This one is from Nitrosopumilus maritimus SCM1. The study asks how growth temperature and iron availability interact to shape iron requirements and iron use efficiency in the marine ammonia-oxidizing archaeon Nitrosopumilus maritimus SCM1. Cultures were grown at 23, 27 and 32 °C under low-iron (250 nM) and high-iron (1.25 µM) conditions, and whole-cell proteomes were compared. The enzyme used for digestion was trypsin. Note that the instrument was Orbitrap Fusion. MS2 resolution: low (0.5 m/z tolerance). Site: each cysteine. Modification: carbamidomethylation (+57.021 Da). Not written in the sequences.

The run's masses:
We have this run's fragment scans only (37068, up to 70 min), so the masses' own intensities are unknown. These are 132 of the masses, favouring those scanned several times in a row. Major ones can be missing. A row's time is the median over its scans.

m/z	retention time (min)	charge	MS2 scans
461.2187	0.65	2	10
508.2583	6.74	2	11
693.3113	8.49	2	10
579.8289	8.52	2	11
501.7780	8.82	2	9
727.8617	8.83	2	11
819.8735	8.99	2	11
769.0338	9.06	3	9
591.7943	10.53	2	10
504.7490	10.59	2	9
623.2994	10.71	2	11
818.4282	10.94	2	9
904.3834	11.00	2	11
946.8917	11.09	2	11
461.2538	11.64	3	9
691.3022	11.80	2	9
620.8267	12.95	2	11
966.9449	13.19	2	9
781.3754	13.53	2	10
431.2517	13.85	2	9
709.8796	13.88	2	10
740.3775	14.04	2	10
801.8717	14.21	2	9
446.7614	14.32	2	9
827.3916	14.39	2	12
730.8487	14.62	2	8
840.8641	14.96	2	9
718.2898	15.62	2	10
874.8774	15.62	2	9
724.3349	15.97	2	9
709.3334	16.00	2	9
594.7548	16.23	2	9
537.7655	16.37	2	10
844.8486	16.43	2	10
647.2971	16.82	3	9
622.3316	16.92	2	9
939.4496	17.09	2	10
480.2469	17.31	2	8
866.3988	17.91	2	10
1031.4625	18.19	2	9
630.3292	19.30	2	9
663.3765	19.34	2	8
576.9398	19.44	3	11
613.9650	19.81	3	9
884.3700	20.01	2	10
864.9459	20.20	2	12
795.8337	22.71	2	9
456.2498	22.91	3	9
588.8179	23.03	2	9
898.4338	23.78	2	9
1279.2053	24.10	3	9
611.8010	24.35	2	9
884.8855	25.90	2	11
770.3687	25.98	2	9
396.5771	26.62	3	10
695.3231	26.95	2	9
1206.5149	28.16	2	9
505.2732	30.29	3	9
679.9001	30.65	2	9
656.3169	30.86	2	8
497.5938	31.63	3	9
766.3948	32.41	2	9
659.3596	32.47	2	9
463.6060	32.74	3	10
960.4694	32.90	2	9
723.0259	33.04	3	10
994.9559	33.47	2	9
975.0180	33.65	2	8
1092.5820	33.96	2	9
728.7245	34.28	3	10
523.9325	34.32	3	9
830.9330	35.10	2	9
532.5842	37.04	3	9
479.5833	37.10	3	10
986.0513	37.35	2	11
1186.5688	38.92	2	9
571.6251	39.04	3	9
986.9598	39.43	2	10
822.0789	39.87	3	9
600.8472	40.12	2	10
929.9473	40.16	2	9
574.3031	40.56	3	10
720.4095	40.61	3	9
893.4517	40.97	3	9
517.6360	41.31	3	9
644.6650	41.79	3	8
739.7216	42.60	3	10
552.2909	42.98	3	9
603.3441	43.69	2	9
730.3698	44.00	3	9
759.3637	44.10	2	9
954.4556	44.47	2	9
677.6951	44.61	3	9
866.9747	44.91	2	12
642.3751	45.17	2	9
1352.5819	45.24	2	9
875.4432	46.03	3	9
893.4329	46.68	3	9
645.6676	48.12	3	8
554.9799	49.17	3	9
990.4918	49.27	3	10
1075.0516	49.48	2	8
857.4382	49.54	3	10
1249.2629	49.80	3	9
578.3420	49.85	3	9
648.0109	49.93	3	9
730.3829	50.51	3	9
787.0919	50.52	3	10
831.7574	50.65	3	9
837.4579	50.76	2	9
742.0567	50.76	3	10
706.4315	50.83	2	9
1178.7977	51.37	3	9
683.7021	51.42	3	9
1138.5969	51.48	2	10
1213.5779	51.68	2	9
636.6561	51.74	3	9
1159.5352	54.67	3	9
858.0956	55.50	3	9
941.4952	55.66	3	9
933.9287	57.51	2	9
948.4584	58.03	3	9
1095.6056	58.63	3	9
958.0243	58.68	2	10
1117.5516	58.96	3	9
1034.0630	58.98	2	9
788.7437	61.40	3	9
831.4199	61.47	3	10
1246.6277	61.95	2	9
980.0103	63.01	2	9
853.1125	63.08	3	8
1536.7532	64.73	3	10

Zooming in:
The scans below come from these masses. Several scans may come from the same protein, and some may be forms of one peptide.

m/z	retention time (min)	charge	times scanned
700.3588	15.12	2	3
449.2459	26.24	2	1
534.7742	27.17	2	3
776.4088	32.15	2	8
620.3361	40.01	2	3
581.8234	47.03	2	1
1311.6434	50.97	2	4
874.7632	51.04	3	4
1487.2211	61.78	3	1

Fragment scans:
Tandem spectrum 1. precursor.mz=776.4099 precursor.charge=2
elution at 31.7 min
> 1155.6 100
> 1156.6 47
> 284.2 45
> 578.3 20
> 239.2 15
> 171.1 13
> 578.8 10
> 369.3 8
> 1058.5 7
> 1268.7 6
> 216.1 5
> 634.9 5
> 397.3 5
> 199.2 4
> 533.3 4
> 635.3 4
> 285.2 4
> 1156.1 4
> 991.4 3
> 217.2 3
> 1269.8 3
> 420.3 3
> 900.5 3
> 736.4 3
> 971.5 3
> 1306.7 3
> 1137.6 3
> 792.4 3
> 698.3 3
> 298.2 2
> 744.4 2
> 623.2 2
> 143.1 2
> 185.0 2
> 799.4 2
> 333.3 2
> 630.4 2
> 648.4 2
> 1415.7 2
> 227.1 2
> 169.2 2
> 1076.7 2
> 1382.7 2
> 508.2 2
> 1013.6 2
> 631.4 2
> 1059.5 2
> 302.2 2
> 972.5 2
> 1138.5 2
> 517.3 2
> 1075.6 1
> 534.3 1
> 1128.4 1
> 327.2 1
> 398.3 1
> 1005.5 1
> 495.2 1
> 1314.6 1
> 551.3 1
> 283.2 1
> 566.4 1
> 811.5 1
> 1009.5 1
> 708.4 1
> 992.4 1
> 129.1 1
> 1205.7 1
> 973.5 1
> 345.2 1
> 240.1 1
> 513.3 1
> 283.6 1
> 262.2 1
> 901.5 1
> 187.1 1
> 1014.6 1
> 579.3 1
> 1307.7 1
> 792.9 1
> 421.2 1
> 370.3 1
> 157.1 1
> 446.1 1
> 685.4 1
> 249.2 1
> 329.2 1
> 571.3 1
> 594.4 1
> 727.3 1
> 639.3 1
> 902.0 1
Peak annotations:
y3 333.3
y4 420.3
y5 533.3
y6 648.4
y8 971.5
y9 1058.5
y10 1155.6
y10²⁺ 578.3
y11 1268.7
y11²⁺ 634.9
b2 171.1
b3 284.2
b4 397.3
b12 1306.7
y6-H2O 630.4
y10-H2O 1137.6
a2 143.1
a4 369.3
a9 991.4
b4 13C 398.3
y5 13C 534.3
y8 13C 972.5
y9 13C 1059.5
y11 13C 1269.8
b12 13C 1307.7
Peptide: VAIIPSCYDLSSVK (very high)
From: Precorrin-2 C20-methyltransferase (Nmar_0058, A9A549)

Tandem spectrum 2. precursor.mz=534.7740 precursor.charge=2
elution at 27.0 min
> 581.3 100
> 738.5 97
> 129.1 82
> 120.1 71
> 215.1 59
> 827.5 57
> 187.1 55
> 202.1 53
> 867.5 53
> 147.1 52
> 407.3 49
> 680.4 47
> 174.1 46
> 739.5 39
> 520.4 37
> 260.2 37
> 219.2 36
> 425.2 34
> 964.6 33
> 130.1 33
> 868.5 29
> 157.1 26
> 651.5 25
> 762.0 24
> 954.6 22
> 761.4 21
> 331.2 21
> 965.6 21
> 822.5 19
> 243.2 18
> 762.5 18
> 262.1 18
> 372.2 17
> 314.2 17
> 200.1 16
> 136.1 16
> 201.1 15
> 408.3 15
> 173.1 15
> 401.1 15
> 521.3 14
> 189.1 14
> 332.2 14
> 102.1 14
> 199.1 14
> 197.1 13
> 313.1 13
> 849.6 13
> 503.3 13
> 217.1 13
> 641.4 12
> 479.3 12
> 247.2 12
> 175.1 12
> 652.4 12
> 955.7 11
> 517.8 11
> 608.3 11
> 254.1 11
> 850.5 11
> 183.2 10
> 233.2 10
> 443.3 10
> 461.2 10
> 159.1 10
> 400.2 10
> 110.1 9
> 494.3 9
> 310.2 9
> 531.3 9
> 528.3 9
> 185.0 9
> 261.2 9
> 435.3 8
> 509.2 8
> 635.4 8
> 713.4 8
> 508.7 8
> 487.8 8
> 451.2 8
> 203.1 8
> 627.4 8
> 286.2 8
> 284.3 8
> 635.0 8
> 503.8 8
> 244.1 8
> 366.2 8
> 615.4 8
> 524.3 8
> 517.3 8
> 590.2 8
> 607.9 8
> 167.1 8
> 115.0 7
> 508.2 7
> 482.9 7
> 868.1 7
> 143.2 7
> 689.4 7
Peak annotations:
y1 147.1
y2 260.2
y3 407.3
y4 520.4
y5 651.5
y6 738.5
y7 867.5
y8 954.6
b2 202.1
b3 331.2
y1-H2O 129.1
y7-H2O 849.6
b2-NH3 185.0
b3-H2O 313.1
b3-NH3 314.2
b4-H2O 400.2
b5-H2O 531.3
a2 174.1
imm(F) 120.1
y3 13C 408.3
y4 13C 521.3
y5 13C 652.4
y6 13C 739.5
y8 13C 955.7
Peptide: NSESMIFLK (very high)
From: Precorrin-2 C20-methyltransferase (Nmar_0058, A9A549)

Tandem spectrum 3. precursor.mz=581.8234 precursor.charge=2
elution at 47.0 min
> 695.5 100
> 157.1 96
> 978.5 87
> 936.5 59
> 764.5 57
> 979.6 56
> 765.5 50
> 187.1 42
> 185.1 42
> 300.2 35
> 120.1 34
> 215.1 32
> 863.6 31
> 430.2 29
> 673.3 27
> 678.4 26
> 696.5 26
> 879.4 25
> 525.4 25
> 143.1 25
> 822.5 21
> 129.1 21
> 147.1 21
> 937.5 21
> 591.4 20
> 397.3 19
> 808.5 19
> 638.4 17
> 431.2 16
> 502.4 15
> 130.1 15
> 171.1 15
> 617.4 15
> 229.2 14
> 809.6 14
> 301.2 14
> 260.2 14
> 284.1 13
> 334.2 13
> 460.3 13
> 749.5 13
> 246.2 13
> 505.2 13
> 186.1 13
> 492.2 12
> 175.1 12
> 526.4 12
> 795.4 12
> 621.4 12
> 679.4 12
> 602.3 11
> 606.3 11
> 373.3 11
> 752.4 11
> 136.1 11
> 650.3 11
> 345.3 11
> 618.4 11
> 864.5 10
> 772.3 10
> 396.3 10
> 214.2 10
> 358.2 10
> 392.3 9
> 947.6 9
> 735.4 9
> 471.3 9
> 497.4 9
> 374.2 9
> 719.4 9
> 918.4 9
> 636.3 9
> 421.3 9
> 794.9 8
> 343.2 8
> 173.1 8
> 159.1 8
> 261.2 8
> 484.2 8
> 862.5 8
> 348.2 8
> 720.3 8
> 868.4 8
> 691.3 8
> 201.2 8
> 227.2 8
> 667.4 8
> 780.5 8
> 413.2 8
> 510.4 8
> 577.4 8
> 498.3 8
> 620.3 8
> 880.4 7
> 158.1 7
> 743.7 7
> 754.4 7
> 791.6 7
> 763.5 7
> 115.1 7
Peak annotations:
y1 147.1
y2 260.2
y3 373.3
y4 502.4
y5 617.4
y6 764.5
y7 863.6
y8 978.5
b2 185.1
b3 300.2
y1-H2O 129.1
a2 157.1
imm(F) 120.1
y7 13C 864.5
y8 13C 979.6
Peptide: ALDVFDELLK (very high)
From: Tetratricopeptide TPR_2 repeat protein (Nmar_1019, A9A3I3)

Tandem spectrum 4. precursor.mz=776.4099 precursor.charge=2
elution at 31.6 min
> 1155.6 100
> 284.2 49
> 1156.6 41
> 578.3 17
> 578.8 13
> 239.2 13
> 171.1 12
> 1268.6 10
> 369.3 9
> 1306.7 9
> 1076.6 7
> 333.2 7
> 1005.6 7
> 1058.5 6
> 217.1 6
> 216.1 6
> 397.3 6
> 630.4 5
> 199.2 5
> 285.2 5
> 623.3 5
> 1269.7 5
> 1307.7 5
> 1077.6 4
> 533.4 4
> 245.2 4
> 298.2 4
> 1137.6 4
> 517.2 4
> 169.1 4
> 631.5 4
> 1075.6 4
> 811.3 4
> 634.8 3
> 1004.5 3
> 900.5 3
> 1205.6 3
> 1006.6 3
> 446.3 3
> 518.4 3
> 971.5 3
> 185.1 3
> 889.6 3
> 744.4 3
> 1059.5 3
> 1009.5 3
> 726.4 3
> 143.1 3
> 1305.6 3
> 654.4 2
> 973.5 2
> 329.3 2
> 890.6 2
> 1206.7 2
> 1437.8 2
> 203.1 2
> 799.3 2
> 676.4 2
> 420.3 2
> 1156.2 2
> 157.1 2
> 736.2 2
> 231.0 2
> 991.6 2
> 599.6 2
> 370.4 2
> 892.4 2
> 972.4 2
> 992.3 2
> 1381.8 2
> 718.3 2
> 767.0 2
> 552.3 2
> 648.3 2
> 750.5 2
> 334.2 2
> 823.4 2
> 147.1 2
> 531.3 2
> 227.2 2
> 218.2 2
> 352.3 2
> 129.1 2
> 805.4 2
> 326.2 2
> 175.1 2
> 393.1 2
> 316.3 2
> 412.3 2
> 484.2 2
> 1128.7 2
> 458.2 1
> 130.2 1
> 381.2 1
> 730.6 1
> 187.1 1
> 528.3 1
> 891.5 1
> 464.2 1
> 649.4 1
The same precursor as scan 1 and at about the same time. The peaks in common include that scan's y4, y5, y8, y9, y10, y10²⁺, y11 and y11²⁺.
Peak annotations:
y1 147.1
y3 333.2
y4 420.3
y5 533.4
y8 971.5
y9 1058.5
y10 1155.6
y10²⁺ 578.3
y11 1268.6
y11²⁺ 634.8
b2 171.1
b3 284.2
b4 397.3
b12 1306.7
y6-H2O 630.4
y10-H2O 1137.6
a2 143.1
a4 369.3
y8 13C 972.4
y9 13C 1059.5
y11 13C 1269.7
b12 13C 1307.7
Peptide: VAIIPSCYDLSSVK (very high)
From: Precorrin-2 C20-methyltransferase (Nmar_0058, A9A549)

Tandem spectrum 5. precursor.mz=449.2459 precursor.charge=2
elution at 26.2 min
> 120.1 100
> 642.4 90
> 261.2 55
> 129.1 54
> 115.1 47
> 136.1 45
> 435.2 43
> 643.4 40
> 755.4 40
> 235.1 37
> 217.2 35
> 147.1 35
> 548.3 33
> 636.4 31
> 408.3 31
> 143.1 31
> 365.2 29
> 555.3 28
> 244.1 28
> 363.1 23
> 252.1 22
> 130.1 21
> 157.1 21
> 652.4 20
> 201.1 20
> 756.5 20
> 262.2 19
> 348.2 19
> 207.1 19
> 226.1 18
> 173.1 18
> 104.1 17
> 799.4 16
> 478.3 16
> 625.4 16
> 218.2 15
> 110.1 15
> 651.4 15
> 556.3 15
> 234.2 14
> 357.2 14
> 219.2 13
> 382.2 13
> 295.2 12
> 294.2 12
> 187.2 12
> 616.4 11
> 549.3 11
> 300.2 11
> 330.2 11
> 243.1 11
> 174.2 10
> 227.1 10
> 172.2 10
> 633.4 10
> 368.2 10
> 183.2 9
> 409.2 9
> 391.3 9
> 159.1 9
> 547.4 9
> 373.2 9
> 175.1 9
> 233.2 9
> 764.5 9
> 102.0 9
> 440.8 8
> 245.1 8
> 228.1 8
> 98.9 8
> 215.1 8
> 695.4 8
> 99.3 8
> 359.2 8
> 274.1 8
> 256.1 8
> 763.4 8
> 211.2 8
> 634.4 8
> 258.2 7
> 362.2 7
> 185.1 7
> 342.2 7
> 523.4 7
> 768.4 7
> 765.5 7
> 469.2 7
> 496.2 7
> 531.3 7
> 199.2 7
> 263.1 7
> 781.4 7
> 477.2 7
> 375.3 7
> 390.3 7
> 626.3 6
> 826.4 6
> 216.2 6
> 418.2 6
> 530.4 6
Peak annotations:
y1 147.1
y2 261.2
y3 408.3
y4 555.3
y5 642.4
y6 755.4
y7 826.4
b2 143.1
b3 256.1
y1-H2O 129.1
y2-NH3 244.1
y3-H2O 390.3
y3-NH3 391.3
y5-NH3 625.4
a2 115.1
imm(F) 120.1
y3 13C 409.2
y5-NH3 13C 626.3
y5 13C 643.4
y6 13C 756.5
Peptide: AAISFFNK (very high)
From: Tetratricopeptide TPR_2 repeat protein (Nmar_1019, A9A3I3)

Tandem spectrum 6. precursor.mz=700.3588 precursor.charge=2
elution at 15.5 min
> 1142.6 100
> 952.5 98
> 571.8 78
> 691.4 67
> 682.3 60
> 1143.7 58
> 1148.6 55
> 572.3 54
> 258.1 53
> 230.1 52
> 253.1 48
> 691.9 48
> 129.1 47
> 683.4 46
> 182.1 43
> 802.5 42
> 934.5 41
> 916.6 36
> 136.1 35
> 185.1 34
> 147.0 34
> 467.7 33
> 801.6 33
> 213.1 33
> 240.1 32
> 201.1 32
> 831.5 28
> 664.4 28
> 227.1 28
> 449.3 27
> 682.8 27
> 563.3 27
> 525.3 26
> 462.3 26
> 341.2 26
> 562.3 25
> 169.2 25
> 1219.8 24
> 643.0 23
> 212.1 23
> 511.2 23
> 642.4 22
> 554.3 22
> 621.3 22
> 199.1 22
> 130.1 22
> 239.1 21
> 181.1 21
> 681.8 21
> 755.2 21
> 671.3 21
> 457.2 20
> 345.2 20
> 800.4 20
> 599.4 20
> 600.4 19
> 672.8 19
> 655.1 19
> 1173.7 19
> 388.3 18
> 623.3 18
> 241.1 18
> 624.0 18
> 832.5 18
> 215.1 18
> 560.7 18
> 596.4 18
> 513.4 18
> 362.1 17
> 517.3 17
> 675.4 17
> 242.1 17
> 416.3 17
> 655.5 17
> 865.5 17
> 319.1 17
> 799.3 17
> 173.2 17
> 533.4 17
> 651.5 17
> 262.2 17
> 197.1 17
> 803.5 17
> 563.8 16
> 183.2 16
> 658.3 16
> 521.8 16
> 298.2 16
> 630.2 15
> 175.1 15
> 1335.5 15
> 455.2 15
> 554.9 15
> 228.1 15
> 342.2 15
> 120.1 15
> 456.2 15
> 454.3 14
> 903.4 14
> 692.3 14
Peak annotations:
y1 147.0
y3 388.3
y5 572.3
y7 802.5
y8 916.6
y10 1142.6
y10²⁺ 571.8
b2 258.1
y1-H2O 129.1
b2-H2O 240.1
a2 230.1
a7 800.4
prec-H2O²⁺ 691.4
y7 13C 803.5
y10 13C 1143.7
Peptide: QEPENTEALLQK (very high)
From: Tetratricopeptide TPR_2 repeat protein (Nmar_1019, A9A3I3)

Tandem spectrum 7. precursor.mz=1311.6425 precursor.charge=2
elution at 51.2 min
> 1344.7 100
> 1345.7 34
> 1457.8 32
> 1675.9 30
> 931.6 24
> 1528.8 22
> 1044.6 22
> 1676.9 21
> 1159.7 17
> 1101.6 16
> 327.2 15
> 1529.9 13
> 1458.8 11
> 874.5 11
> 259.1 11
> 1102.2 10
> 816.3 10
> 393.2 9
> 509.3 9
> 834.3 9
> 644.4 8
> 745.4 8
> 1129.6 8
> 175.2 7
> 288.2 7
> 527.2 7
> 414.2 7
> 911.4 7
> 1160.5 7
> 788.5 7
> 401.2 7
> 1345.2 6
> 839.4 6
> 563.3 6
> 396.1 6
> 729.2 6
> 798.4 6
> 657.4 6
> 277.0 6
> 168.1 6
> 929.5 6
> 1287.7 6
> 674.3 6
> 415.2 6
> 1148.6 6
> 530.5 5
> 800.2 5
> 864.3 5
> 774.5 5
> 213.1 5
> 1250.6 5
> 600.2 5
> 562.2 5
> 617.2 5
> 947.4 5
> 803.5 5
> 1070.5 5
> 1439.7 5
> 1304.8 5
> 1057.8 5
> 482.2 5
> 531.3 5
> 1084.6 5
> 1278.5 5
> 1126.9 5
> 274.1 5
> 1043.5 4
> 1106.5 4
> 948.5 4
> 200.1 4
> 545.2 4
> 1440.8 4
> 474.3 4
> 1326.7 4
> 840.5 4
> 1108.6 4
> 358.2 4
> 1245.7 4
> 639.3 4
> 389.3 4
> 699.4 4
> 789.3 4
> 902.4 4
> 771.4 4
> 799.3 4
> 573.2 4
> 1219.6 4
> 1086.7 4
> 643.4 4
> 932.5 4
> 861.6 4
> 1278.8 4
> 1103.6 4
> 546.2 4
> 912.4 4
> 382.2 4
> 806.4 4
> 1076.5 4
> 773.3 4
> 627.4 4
Peak annotations:
y1 175.2
y2 288.2
y3 401.2
y4 530.5
y5 644.4
y6 773.3
y7 874.5
y8 931.6
y9 1044.6
y10 1159.7
y11 1287.7
y12 1344.7
y13 1457.8
y14 1528.8
y15 1675.9
y20²⁺ 1101.6
b3 274.1
b8 834.3
b9 947.4
y5-NH3 627.4
y12-H2O 1326.7
y13-H2O 1439.7
b7-H2O 729.2
b8-H2O 816.3
b10-H2O 1076.5
b11-NH3 1148.6
a4 393.2
a8 806.4
a12 1250.6
y8 13C 932.5
y13 13C 1458.8
y14 13C 1529.9
y15 13C 1676.9
Peptide: ESGFPDNSIFAIGQDLGTENEIIR (very high)
From: Precorrin-2 C20-methyltransferase (Nmar_0058, A9A549)

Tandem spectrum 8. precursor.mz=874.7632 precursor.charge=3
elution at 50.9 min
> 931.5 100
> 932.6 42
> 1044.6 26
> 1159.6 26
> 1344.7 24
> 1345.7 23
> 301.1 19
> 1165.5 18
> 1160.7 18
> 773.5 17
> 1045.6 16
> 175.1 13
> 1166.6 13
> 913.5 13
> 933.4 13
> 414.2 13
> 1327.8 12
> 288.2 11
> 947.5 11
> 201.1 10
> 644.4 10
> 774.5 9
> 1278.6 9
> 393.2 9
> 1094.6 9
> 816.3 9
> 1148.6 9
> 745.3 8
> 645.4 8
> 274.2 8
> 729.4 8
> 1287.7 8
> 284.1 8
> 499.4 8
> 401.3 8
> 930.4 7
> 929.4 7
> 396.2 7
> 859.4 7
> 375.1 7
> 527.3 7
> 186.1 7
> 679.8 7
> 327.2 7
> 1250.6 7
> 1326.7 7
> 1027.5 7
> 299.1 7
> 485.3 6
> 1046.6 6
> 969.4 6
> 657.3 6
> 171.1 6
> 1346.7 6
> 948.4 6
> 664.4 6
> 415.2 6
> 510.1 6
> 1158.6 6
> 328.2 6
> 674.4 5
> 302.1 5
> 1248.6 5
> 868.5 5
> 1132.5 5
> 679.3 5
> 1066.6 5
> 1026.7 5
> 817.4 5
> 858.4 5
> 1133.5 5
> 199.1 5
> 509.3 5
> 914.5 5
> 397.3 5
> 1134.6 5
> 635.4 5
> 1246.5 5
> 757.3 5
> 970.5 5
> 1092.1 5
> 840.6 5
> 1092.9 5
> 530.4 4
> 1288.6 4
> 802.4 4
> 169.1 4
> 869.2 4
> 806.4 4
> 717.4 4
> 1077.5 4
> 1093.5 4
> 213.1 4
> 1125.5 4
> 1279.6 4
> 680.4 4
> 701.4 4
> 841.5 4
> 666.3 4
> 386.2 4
Same neutral mass as scan 7, in a different charge state and at about the same time. Recurring here: that scan's y4, y5, y6, y8, y9, y10, y11 and y12.
Peak annotations:
y1 175.1
y2 288.2
y3 401.3
y3²⁺ 201.1
y4 530.4
y5 644.4
y6 773.5
y8 931.5
y9 1044.6
y10 1159.6
y11 1287.7
y12 1344.7
b3 274.2
b9 947.5
b10 1094.6
b11 1165.5
b12 1278.6
y8-H2O 913.5
y9-NH3 1027.5
b2-H2O 199.1
b8-H2O 816.3
b9-NH3 930.4
b10-NH3 1077.5
a4 393.2
y13²⁺ or b7-H2O 729.4
y6 13C 774.5
b8-H2O 13C 817.4
y8 13C 932.6
b9 13C 948.4
y9 13C 1045.6
y10 13C 1160.7
b11 13C 1166.6
b12 13C 1279.6
y11 13C 1288.6
y12 13C 1345.7
Peptide: ESGFPDNSIFAIGQDLGTENEIIR (very high)
From: Precorrin-2 C20-methyltransferase (Nmar_0058, A9A549)

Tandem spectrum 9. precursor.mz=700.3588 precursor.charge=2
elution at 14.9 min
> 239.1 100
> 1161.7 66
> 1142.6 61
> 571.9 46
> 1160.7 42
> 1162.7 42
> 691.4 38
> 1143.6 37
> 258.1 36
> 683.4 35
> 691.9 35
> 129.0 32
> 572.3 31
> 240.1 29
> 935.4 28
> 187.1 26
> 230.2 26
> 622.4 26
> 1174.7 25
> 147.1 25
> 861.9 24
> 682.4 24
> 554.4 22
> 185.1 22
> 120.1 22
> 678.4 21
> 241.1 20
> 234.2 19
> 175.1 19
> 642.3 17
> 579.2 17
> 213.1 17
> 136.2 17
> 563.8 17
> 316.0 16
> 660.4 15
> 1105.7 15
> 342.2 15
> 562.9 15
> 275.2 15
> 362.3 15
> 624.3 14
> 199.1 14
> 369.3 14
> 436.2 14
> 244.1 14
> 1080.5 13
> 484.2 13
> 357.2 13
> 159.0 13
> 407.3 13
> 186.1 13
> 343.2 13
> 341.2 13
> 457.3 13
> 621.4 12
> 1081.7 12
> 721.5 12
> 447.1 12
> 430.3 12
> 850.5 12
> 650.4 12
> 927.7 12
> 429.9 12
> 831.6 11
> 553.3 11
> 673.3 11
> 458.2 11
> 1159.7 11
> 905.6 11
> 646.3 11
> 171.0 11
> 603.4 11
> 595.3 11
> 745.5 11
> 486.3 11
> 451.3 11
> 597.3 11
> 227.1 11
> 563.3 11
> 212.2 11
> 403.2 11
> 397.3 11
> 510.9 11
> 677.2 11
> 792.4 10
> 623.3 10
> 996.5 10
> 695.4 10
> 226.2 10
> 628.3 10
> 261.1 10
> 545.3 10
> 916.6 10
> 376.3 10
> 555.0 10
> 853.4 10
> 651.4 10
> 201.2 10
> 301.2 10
The same precursor as scan 6. Recurring here: scan 6's b2, y1, y5, y10 and y10²⁺.
Peak annotations:
y1 147.1
y2 275.2
y5 572.3
y10 1142.6
y10²⁺ 571.9
b2 258.1
b4 484.2
y1-H2O 129.0
a2 230.2
prec-H2O²⁺ 691.4
y10 13C 1143.6
Peptide: QEPENTEALLQK (high)
From: Tetratricopeptide TPR_2 repeat protein (Nmar_1019, A9A3I3)

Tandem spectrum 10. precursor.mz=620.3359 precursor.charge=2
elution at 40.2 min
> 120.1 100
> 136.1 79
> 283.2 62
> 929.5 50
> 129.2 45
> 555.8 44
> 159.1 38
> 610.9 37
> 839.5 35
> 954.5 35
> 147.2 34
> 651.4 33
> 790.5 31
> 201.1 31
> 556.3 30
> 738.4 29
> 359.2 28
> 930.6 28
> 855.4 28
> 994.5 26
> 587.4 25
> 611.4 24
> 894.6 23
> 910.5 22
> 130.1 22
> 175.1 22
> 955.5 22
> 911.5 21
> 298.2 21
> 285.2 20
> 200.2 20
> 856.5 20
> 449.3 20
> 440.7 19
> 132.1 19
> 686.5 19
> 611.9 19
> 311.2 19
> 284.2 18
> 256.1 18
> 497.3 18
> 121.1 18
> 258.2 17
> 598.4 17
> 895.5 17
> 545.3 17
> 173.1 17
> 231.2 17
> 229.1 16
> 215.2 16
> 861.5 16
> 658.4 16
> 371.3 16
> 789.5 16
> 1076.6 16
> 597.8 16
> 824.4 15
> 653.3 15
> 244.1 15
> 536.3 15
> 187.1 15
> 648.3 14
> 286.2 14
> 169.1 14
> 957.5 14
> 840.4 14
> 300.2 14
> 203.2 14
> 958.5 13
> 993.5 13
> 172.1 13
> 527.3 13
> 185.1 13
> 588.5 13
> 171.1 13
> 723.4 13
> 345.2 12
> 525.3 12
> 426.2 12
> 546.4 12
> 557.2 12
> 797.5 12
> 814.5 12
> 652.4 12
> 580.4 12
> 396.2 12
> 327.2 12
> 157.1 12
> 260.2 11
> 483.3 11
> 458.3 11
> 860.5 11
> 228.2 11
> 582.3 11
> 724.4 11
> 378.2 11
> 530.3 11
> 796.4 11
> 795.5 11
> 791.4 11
Peak annotations:
y1 147.2
y2 260.2
y3 359.2
y5 587.4
y6 686.5
y7 814.5
y8 929.5
y9 1076.6
b2 311.2
b3 426.2
b5 653.3
y1-H2O 129.2
b4-H2O 536.3
a2 283.2
prec-H2O²⁺ 610.9
imm(F) 120.1
y5 13C 588.5
y8 13C 930.6
Peptide: YFDQVIDVLK (very high)
From: Precorrin-2 C20-methyltransferase (Nmar_0058, A9A549)

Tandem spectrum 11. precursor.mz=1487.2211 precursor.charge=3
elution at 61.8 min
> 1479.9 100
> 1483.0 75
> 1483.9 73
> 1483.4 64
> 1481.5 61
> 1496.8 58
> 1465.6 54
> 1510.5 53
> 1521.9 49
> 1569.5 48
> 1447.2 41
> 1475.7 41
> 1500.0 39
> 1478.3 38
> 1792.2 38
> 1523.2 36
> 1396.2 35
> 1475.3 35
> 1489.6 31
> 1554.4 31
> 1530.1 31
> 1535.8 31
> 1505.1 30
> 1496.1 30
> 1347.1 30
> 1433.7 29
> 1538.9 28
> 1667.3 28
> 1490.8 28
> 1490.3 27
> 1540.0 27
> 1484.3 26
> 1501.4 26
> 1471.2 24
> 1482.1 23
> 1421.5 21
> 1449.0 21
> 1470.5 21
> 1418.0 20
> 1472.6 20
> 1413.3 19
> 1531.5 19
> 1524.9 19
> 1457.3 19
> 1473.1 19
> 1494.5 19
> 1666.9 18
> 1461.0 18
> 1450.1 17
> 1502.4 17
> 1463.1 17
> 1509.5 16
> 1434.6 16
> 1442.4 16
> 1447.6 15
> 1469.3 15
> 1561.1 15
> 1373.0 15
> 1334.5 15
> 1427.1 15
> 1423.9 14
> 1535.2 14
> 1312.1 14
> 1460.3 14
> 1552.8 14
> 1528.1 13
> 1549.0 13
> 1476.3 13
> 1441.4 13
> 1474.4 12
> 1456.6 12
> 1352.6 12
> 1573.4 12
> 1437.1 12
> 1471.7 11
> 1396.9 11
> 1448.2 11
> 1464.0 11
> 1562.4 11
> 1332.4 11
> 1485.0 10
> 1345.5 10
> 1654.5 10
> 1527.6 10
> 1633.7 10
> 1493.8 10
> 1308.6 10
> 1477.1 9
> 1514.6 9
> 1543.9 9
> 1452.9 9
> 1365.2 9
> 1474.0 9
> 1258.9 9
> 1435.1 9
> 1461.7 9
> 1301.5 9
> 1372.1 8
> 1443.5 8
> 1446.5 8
Peak annotations: nothing assigned
Peptide: unidentified

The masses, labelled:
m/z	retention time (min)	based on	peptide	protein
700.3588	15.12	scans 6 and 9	QEPENTEALLQK	Tetratricopeptide TPR_2 repeat protein (A9A3I3)
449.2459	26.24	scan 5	AAISFFNK	Tetratricopeptide TPR_2 repeat protein (A9A3I3)
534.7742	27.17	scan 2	NSESMIFLK	Precorrin-2 C20-methyltransferase (A9A549)
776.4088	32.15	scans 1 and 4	VAIIPSCYDLSSVK	Precorrin-2 C20-methyltransferase (A9A549)
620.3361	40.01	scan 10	YFDQVIDVLK	Precorrin-2 C20-methyltransferase (A9A549)
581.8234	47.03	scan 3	ALDVFDELLK	Tetratricopeptide TPR_2 repeat protein (A9A3I3)
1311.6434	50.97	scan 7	ESGFPDNSIFAIGQDLGTENEIIR	Precorrin-2 C20-methyltransferase (A9A549)
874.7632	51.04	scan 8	ESGFPDNSIFAIGQDLGTENEIIR	Precorrin-2 C20-methyltransferase (A9A549)
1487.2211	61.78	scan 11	unlabelled	-

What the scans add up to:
- Scans 1, 2, 4, 7, 8 and 10: 4 peptides of Precorrin-2 C20-methyltransferase (Nmar_0058, A9A549). These scans cover residues 152-165, 170-178 and 182-215 of its 240 residues.
- Scans 3, 5, 6 and 9: 3 peptides of Tetratricopeptide TPR_2 repeat protein (Nmar_1019, A9A3I3). These scans cover residues 28-35, 39-50 and 199-208 of its 273 residues.